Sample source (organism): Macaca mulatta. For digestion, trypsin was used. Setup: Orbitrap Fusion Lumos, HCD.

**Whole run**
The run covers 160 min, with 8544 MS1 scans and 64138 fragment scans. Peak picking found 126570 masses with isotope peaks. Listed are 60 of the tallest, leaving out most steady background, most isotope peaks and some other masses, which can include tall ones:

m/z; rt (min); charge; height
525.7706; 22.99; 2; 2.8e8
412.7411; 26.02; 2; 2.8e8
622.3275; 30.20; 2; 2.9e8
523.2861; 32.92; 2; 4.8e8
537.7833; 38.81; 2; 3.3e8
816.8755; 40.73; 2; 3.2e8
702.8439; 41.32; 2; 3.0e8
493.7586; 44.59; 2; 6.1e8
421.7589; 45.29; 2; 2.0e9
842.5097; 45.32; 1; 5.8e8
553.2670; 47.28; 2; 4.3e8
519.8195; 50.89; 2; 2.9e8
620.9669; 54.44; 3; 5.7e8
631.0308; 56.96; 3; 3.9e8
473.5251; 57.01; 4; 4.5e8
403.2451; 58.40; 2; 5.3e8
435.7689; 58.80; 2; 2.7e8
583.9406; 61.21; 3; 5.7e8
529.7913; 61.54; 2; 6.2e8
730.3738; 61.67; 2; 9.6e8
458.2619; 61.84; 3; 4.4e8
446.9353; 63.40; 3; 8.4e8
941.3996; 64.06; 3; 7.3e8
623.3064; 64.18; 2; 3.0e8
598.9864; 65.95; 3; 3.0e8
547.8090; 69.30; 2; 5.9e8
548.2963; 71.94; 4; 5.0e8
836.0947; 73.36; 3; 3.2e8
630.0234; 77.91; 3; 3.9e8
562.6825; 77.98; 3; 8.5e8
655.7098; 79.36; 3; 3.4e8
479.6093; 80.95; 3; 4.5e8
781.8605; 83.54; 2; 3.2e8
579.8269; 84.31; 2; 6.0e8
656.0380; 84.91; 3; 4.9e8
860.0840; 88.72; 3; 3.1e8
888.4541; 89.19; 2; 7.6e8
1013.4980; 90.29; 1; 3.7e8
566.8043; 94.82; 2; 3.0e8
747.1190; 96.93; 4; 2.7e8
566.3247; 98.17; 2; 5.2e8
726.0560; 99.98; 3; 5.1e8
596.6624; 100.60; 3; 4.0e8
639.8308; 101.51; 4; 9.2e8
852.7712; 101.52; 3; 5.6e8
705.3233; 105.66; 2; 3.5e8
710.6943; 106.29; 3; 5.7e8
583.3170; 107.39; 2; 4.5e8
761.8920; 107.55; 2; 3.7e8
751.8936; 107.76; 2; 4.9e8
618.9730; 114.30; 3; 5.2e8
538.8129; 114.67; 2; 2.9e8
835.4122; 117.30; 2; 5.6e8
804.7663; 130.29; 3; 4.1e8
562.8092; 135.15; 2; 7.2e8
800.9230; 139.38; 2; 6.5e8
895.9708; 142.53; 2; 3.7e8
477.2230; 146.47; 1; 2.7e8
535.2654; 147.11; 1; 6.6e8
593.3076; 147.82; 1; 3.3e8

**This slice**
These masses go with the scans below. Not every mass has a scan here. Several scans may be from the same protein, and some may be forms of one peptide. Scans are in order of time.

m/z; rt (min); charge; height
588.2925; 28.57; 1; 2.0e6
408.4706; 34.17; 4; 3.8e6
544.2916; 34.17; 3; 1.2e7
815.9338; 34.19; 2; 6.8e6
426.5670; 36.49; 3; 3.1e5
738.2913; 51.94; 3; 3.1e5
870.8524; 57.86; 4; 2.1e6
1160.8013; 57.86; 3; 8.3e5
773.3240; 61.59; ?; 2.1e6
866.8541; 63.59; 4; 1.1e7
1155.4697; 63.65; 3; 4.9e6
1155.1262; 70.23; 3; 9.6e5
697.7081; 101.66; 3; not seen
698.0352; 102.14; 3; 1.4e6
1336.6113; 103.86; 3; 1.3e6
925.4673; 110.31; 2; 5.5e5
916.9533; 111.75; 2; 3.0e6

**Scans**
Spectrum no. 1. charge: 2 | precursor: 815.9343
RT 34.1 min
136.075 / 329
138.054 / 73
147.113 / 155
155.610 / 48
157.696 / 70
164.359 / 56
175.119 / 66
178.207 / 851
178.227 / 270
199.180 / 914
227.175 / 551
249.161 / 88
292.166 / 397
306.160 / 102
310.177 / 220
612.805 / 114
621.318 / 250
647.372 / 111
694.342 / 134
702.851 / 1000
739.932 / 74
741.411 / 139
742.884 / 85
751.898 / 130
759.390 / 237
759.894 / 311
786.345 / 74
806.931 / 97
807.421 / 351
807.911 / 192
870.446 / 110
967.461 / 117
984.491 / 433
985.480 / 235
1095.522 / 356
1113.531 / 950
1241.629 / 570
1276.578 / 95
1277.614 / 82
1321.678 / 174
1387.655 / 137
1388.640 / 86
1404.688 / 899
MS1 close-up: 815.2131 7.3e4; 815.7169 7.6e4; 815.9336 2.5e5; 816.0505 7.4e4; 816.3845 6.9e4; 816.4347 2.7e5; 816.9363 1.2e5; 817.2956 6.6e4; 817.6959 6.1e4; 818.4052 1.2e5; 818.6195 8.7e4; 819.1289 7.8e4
Fragment assignments: 702.851 y10++; 1113.531 y8; 199.180 a2; 1404.688 y10; 1241.629 y9; 227.175 b2; 984.491 y7; 292.166 y2-H2O; 1095.522 y8-H2O; 807.421 precursor-NH3++; 136.075 imm Y; 759.894 y11++ 13C; 621.318 y9++; 759.390 y11++; 310.177 y2; 1321.678 b10; 147.113 y1; 741.411 y5; 1387.655 y10-NH3; 694.342 y10-NH3++; 967.461 y7-NH3; 612.805 y9-NH3++; 647.372 b5; 870.446 y6; 806.931 precursor-H2O++; 742.884 b11++
Best match: IIYKENERFQYK (99%)
Source protein: Complement factor H (CFH, H9H3P6)

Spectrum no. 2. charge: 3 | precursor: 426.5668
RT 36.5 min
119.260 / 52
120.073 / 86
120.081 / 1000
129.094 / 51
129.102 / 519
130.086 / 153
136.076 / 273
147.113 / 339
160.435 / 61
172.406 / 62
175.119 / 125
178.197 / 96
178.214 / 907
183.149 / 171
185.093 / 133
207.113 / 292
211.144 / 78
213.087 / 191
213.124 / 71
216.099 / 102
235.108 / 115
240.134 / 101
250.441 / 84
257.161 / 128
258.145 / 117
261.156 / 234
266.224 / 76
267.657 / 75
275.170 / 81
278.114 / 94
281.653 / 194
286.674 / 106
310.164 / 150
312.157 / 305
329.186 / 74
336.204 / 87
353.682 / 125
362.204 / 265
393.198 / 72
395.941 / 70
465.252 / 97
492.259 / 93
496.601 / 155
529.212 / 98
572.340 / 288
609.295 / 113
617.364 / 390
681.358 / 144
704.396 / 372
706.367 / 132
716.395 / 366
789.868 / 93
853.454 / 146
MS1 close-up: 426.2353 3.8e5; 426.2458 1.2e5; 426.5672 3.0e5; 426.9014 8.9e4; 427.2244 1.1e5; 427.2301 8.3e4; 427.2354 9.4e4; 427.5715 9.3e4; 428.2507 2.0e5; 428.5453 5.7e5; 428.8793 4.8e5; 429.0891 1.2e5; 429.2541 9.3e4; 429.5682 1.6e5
Fragment assignments: 129.102 y1-H2O; 716.395 y7; 147.113 y1; 312.157 b3; 572.340 y5; 362.204 y3; 281.653 b5++; 213.087 b2; 130.086 y1-NH3; 310.164 b6++; 853.454 y8; 185.093 a2; 257.161 y2-H2O; 353.682 b7++; 258.145 y2-NH3; 286.674 y5++; 275.170 y2; 393.198 b8-H2O++
Best match: PDVIHGSPISQK (99%)
Source protein: Complement factor H (CFH, H9H3P6)

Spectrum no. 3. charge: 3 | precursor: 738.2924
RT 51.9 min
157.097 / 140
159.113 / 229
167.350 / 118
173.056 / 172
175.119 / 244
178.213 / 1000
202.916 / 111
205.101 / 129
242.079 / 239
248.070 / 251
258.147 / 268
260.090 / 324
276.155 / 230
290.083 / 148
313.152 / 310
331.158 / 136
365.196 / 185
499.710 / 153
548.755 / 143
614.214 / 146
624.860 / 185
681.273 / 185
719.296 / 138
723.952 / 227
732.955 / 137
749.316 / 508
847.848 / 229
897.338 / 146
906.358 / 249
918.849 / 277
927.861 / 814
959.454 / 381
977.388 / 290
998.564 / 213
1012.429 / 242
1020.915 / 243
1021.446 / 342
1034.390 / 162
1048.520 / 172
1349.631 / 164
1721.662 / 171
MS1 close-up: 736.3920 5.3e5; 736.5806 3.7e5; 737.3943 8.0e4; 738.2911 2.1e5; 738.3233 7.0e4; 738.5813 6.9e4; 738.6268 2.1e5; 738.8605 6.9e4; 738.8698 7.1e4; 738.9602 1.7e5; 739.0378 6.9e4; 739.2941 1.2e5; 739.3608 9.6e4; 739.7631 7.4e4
Fragment assignments: 927.861 y15++; 749.316 y6; 959.454 y8; 260.090 b3; 977.388 y16++; 918.849 y15-H2O++; 258.147 y2-H2O; 248.070 int(SC[Carbamidomethyl]); 1020.915 y17++; 242.079 b3-H2O; 276.155 y2; 847.848 y14++; 173.056 b2; 290.083 int(C[Carbamidomethyl]E); 548.755 y9++
Best match: GDSVC[Carbamidomethyl]TESGWHPLPSC[Carbamidomethyl]EEK with a calcium ion in place of two protons (+37.947 Da); the site is not settled (40%)
Source protein: Complement factor H (CFH, H9H3P6), if the peptide is right

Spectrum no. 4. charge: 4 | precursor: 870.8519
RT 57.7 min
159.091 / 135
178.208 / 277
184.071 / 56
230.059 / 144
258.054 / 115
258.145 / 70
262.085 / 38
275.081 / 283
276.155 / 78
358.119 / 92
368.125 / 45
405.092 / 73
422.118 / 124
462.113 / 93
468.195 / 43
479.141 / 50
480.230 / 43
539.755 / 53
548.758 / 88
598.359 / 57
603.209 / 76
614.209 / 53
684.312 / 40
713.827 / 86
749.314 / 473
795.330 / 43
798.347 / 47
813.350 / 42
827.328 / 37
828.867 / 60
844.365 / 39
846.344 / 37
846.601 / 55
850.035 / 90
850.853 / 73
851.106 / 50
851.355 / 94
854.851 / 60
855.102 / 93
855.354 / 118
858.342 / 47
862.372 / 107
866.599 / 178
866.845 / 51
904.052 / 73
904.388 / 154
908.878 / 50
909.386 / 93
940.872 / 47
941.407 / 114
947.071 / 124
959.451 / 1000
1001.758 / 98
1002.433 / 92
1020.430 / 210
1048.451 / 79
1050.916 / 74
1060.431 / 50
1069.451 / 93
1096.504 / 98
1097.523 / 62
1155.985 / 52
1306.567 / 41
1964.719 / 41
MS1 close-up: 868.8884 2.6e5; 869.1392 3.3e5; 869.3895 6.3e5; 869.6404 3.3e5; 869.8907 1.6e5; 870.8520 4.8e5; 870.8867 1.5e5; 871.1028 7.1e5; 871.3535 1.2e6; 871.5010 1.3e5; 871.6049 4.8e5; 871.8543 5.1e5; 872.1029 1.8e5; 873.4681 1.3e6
Fragment assignments: 959.451 y8; 749.314 y6; 275.081 b2; 1020.430 y26+++; 866.599 precursor-NH3++++; 904.388 y23+++ 13C; 159.091 imm W; 422.118 b3; 947.071 y24+++; 855.354 precursor-CH4SO++++ 13C2; 258.054 b2-NH3; 1096.504 y9; 855.102 precursor-CH4SO++++ 13C; 462.113 b4-NH3; 909.386 y15++ 13C; 1069.451 y27+++; 358.119 b3-CH4SO; 548.758 y9++; 713.827 y12++; 276.155 y2; 603.209 int(PSC[Carbamidomethyl]EE); 405.092 b3-NH3; 904.052 y23+++; 258.145 y2-H2O; 828.867 y14++; 854.851 precursor-CH4SO++++; 539.755 y9-H2O++; 866.845 precursor-NH3++++ 13C; 908.878 y15++; 479.141 b4; 368.125 int(M[Oxidation]GY); 480.230 y8++; 262.085 int(NM[Oxidation])
Best match: C[Carbamidomethyl]NM[Oxidation]GYEYSERGDSVC[Carbamidomethyl]TESGWHPLPSC[Carbamidomethyl]EEK (90%)
Source protein: Complement factor H (CFH, H9H3P6)

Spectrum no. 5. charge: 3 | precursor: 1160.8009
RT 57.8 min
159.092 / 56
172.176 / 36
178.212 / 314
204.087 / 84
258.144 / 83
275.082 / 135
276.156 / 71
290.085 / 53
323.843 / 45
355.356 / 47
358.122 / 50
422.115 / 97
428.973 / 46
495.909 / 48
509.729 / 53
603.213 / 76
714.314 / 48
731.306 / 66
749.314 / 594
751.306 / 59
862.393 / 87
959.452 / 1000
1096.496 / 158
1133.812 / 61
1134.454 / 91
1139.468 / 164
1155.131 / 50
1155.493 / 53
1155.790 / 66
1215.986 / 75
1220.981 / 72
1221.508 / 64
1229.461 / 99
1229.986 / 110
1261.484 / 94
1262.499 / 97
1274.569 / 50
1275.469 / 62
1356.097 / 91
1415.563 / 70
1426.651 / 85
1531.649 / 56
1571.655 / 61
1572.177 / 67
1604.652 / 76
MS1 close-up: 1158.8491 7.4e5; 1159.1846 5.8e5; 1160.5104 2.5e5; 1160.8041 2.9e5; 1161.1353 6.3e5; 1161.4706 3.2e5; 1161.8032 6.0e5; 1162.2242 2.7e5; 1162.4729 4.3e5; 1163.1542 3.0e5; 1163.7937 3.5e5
The same neutral mass as scan 4, in a different charge state and at about the same time. The peaks in common include that scan's b2, b3, y2, y6, y8 and y9.
Fragment assignments: 959.452 y8; 749.314 y6; 1139.468 precursor-CH4SO+++; 1096.496 y9; 275.082 b2; 422.115 b3; 1261.484 b21++; 862.393 y7; 1426.651 y12; 258.144 y2-H2O; 603.213 int(PSC[Carbamidomethyl]EE); 276.156 y2; 731.306 y6-H2O; 1221.508 y21-H2O++; 159.092 imm W; 1155.131 precursor-NH3+++
Best match: C[Carbamidomethyl]NM[Oxidation]GYEYSERGDSVC[Carbamidomethyl]TESGWHPLPSC[Carbamidomethyl]EEK (90%)
Source protein: Complement factor H (CFH, H9H3P6)

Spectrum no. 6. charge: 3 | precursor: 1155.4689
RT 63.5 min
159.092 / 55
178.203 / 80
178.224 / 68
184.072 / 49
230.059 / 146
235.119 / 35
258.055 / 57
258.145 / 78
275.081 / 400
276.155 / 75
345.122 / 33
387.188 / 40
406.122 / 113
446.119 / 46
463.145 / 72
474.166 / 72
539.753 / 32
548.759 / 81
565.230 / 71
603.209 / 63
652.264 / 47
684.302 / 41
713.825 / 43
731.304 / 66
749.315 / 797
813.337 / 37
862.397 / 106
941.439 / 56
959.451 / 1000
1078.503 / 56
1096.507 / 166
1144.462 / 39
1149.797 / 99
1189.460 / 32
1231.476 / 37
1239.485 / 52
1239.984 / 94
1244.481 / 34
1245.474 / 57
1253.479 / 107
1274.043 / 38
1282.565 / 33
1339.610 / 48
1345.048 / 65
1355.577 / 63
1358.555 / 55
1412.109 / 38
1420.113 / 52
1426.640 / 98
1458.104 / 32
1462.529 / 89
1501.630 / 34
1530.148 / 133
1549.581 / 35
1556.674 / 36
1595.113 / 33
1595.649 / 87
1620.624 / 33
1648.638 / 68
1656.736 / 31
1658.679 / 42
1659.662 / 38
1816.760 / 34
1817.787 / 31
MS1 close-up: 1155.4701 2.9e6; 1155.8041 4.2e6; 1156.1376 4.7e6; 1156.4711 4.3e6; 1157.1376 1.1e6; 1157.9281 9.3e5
Compared with scan 4, the neutral mass is about 15.99 Da lighter. Shared peaks include that scan's b2, y2, y6, y8, y9, y9++ and y12++. Moved by the same mass: scan 4's b3 to 406.122, b4 to 463.145.
Fragment assignments: 959.451 y8; 749.315 y6; 275.081 b2; 1096.507 y9; 1530.148 y26++; 406.122 b3; 1253.479 b21++; 862.397 y7; 1149.797 precursor-NH3+++; 1426.640 y12; 1462.529 b12; 1595.649 y27++; 548.759 y9++; 258.145 y2-H2O; 276.155 y2; 463.145 b4; 474.166 int(PSC[Carbamidomethyl]E); 565.230 y4; 1648.638 b14; 731.304 y6-H2O; 603.209 int(PSC[Carbamidomethyl]EE); 1355.577 y23++; 258.055 b2-NH3; 941.439 y8-H2O; 1078.503 y9-H2O; 159.092 imm W; 1358.555 b23++; 1420.113 y24++; 1339.610 y11; 652.264 y5; 446.119 b4-NH3; 713.825 y12++; 684.302 int(PLPSC[Carbamidomethyl]E); 387.188 y3-H2O; 1659.662 b28++; 1274.043 y22++; 235.119 int(HP); 1549.581 b13; 1501.630 y25++; 1244.481 b21-H2O++; 1816.760 y15; 345.122 int(PSC[Carbamidomethyl]); 1595.113 b27++; 539.753 y9-H2O++; 1656.736 y14
Best match: C[Carbamidomethyl]NMGYEYSERGDSVC[Carbamidomethyl]TESGWHPLPSC[Carbamidomethyl]EEK (99%)
Source protein: Complement factor H (CFH, H9H3P6)

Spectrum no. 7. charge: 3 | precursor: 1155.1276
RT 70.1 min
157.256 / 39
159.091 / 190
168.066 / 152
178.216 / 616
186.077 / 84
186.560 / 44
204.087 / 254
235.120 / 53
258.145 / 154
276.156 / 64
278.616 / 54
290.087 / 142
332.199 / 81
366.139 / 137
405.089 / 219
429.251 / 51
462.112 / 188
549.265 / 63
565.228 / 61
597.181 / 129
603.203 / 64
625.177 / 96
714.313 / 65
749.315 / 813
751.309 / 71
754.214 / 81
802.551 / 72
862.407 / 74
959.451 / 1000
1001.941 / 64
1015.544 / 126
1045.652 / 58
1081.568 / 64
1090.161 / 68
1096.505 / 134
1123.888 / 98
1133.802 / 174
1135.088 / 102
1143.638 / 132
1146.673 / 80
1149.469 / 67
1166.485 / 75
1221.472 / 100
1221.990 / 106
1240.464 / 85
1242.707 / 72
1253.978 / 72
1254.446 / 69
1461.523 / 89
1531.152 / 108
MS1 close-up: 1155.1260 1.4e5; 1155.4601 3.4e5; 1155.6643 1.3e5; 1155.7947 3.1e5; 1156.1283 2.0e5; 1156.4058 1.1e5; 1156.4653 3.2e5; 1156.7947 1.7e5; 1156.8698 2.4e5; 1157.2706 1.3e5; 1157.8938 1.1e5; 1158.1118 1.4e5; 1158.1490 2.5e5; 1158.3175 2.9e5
Fragment assignments: 959.451 y8; 749.315 y6; 405.089 b3; 159.091 imm W; 462.112 b4; 1133.802 precursor-CH4SO+++; 258.145 y2-H2O; 1096.505 y9; 597.181 a5; 625.177 b5; 1461.523 b12; 754.214 b6; 862.407 y7; 1149.469 precursor-NH3+++; 276.156 y2; 1001.941 y17++; 565.228 y4; 235.120 int(HP)
Best match: C[Carbamidomethyl]N[Ammonia-loss]M[Oxidation]GYEYSERGDSVC[Carbamidomethyl]TESGWHPLPSC[Carbamidomethyl]EEK (40%)
Source protein: Complement factor H (CFH, H9H3P6), if the peptide is right

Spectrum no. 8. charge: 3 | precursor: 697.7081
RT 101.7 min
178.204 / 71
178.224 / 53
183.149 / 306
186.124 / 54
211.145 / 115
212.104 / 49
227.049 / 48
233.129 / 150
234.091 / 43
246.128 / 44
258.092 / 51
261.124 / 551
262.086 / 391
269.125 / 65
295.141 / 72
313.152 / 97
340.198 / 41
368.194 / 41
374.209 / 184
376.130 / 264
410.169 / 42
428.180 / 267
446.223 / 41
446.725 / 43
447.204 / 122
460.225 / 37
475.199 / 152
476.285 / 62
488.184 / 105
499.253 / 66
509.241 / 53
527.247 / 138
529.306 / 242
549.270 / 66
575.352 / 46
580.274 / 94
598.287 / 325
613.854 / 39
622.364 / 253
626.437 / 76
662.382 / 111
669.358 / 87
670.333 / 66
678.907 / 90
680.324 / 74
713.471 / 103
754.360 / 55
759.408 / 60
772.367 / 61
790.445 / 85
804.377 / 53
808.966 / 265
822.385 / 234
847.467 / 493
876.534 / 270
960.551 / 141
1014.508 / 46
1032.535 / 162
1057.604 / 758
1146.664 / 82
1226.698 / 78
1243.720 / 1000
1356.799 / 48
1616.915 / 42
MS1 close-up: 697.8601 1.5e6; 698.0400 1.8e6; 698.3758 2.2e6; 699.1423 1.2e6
Fragment assignments: 1243.720 y11; 262.086 b2; 876.534 y7; 808.966 y14++; 376.130 b3; 622.364 y11++; 374.209 int(PYI); 475.199 b4; 447.204 a4; 713.471 y6; 678.907 y12++; 1146.664 y10; 1226.698 y11-NH3; 626.437 y5; 269.125 int(PNG); 1356.799 y12; 234.091 a2; 1616.915 y14; 368.194 int(PNGV); 613.854 y11-NH3++
Best match: TC[Carbamidomethyl]NVPYIPNGVYSPLRIK (99%)
Source protein: Complement factor H (CFH, H9H3P6)
Likely also present: C[Carbamidomethyl]LKDGTFPLPIGQSVTVTR [z=3] - 476.285 y4; 575.352 y5; 662.382 y6; 790.445 y7; 822.385 b7; 847.467 y8; 960.551 y9; 1057.604 y10

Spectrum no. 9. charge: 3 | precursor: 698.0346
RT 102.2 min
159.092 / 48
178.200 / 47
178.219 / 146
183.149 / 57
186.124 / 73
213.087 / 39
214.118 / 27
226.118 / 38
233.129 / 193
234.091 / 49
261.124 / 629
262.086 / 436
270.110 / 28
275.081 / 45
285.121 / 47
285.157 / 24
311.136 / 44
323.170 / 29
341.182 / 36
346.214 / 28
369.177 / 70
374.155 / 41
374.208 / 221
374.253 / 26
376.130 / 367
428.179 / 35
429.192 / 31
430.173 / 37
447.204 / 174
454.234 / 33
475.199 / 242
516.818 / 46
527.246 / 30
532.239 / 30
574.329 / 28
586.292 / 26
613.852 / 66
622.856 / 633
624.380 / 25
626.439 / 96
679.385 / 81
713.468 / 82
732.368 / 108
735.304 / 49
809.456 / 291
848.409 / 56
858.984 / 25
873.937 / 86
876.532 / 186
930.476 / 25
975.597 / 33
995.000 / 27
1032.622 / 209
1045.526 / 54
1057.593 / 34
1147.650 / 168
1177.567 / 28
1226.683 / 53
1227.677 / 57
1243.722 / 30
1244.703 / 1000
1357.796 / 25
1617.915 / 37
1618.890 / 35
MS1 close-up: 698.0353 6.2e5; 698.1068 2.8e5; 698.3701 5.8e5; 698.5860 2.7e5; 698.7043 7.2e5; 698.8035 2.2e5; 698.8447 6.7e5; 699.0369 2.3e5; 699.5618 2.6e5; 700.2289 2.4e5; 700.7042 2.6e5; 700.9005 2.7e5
Compared with scan 8, the neutral mass is about 0.98 Da heavier. Recurring here: that scan's b2, b3, b4, y5, y6 and y7. Shifted by that mass, divided by the ion's charge: that scan's y10 to 1147.650, y11 to 1244.703, y11++ to 622.856, y12 to 1357.796, y14 to 1617.915.
Fragment assignments: 1244.703 y11; 622.856 y11++; 261.124 int(PY); 262.086 b2; 376.130 b3; 809.456 y14++; 475.199 b4; 374.208 int(PYI); 1032.622 y9; 233.129 int(PY-CO); 876.532 y7; 447.204 a4; 1147.650 y10; 626.439 y5; 713.468 y6; 186.124 int(NV-CO); 369.177 int(PN[Deamidated]GV); 613.852 y11-H2O++; 1227.677 y11-NH3; 1226.683 y11-H2O; 234.091 a2; 516.818 y9++; 275.081 int(C[Carbamidomethyl]N); 213.087 int(PN[Deamidated]); 1617.915 y14; 975.597 y8; 532.239 int(PN[Deamidated]GVY); 270.110 int(PN[Deamidated]G); 574.329 y10++; 214.118 int(NV); 586.292 int(PYIPN[Deamidated]); 858.984 y15++; 1357.796 y12
Best match: TC[Carbamidomethyl]NVPYIPN[Deamidated]GVYSPLRIK (99%)
Source protein: Complement factor H (CFH, H9H3P6)

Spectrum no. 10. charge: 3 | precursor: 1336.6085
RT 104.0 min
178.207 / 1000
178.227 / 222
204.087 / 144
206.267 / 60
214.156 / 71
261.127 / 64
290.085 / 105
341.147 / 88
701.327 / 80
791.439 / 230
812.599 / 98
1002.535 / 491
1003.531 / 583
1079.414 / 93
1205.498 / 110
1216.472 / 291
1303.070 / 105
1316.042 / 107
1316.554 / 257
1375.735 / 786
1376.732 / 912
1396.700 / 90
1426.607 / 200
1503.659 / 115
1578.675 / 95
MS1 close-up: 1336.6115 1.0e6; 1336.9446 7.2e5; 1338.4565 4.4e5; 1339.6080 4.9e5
Fragment assignments: 1376.732 y12 13C; 1375.735 y12; 1003.531 y9 13C; 1002.535 y9; 1216.472 b11; 1316.554 b23++; 791.439 y7; 1426.607 b13; 1079.414 b10; 341.147 b4-H2O
Best match: GDSVC[Carbamidomethyl]TESGWHPLPSC[Carbamidomethyl]EEKTC[Carbamidomethyl]N[Deamidated]VPYIPNGVYSPLR with an M+1 precursor (30%) or GDSVC[Carbamidomethyl]TESGWHPLPSC[Carbamidomethyl]EEKTC[Carbamidomethyl]NVPYIPN[Deamidated]GVYSPLR with an M+1 precursor (25%)
Source protein: Complement factor H (CFH, H9H3P6), if the peptide is right

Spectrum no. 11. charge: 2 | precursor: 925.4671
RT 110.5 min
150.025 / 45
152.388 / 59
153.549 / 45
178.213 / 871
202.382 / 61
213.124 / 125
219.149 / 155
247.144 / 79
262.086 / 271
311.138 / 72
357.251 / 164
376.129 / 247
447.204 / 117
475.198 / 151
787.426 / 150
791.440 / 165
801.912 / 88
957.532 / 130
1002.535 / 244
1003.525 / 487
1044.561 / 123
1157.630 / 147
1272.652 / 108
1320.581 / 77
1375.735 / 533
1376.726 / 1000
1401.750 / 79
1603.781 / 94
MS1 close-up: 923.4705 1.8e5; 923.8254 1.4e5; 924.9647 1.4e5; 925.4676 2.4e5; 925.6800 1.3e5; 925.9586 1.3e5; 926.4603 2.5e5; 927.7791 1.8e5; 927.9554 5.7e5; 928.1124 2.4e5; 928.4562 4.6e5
Relative to scan 8, the neutral mass is about 241.18 Da lighter. Recurring here: scan 8's b2, b3 and b4. Shifted by that mass: that scan's y11 to 1002.535 (y9 here), y14 to 1375.735 (y12 here).
Fragment assignments: 1375.735 y12; 262.086 b2; 376.129 b3; 1002.535 y9; 791.440 y7; 475.198 b4; 447.204 a4
Best match: TC[Carbamidomethyl]NVPYIPNGVYSPLR (90%)
Source protein: Complement factor H (CFH, H9H3P6)

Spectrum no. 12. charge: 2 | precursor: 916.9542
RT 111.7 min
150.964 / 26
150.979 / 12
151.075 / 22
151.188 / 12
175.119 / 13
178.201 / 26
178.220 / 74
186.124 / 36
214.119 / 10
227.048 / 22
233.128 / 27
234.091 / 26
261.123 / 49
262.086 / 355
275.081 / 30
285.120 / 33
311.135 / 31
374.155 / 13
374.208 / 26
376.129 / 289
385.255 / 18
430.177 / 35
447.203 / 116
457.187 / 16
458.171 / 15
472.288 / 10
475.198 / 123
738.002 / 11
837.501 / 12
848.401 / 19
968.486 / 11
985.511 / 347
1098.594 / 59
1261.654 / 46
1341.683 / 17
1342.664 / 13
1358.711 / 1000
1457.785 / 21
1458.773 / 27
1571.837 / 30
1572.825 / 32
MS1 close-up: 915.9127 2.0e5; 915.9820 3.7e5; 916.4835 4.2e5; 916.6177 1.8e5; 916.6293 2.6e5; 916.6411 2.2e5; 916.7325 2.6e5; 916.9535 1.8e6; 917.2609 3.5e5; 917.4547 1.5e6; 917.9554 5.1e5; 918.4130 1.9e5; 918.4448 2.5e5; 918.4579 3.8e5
Against scan 11, the neutral mass is about 17.03 Da lighter. Recurring here: that scan's b2, b3 and b4. Moved by the same mass: scan 11's y9 to 985.511, y12 to 1358.711.
Fragment assignments: 1358.711 y12; 262.086 b2; 985.511 y9; 376.129 b3; 475.198 b4; 447.203 a4; 1098.594 y10; 261.123 int(PY); 1261.654 y11; 186.124 int(NV-CO); 1571.837 y14; 275.081 int(C[Carbamidomethyl]N); 233.128 int(PY-CO); 374.208 int(PYI); 234.091 a2; 1457.785 y13; 848.401 b7; 385.255 y3; 1341.683 y12-NH3; 457.187 b4-H2O; 458.171 b4-NH3; 175.119 y1; 968.486 y9-NH3; 214.119 int(NV); 472.288 y4
Best match: TC[Carbamidomethyl]NVPYIPN[Ammonia-loss]GVYSPLR (70%)
Source protein: Complement factor H (CFH, H9H3P6), if the peptide is right

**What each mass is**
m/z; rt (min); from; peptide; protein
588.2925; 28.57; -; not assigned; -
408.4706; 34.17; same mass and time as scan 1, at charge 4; IIYKENERFQYK; CFH
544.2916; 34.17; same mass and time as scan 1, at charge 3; IIYKENERFQYK; CFH
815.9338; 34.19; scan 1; IIYKENERFQYK; CFH
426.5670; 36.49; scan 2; PDVIHGSPISQK; CFH
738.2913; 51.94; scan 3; GDSVC[Carbamidomethyl]TESGWHPLPSC[Carbamidomethyl]EEK, carrying a calcium ion in place of two protons (+37.947 Da) at an undetermined site (only a guess); CFH, if the peptide is right
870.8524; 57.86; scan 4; C[Carbamidomethyl]NM[Oxidation]GYEYSERGDSVC[Carbamidomethyl]TESGWHPLPSC[Carbamidomethyl]EEK; CFH
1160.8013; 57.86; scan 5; C[Carbamidomethyl]NM[Oxidation]GYEYSERGDSVC[Carbamidomethyl]TESGWHPLPSC[Carbamidomethyl]EEK; CFH
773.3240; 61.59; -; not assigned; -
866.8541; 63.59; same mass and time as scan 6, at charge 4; C[Carbamidomethyl]NMGYEYSERGDSVC[Carbamidomethyl]TESGWHPLPSC[Carbamidomethyl]EEK; CFH
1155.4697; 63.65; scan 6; C[Carbamidomethyl]NMGYEYSERGDSVC[Carbamidomethyl]TESGWHPLPSC[Carbamidomethyl]EEK; CFH
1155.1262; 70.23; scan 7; C[Carbamidomethyl]N[Ammonia-loss]M[Oxidation]GYEYSERGDSVC[Carbamidomethyl]TESGWHPLPSC[Carbamidomethyl]EEK (only a guess); CFH, if the peptide is right
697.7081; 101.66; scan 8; TC[Carbamidomethyl]NVPYIPNGVYSPLRIK; CFH
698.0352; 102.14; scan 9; TC[Carbamidomethyl]NVPYIPN[Deamidated]GVYSPLRIK; CFH
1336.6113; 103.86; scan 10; GDSVC[Carbamidomethyl]TESGWHPLPSC[Carbamidomethyl]EEKTC[Carbamidomethyl]N[Deamidated]VPYIPNGVYSPLR with an M+1 precursor (only a guess); CFH, if the peptide is right
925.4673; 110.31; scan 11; TC[Carbamidomethyl]NVPYIPNGVYSPLR; CFH
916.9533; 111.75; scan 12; TC[Carbamidomethyl]NVPYIPN[Ammonia-loss]GVYSPLR (uncertain); CFH, if the peptide is right

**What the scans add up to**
- Scans 1, 2, 4, 5, 6, 8, 9 and 11: 5 peptides of Complement factor H (CFH, H9H3P6). These scans cover residues 213-283 of its 1235 residues. Scans 3, 7, 10 and 12 may belong here too.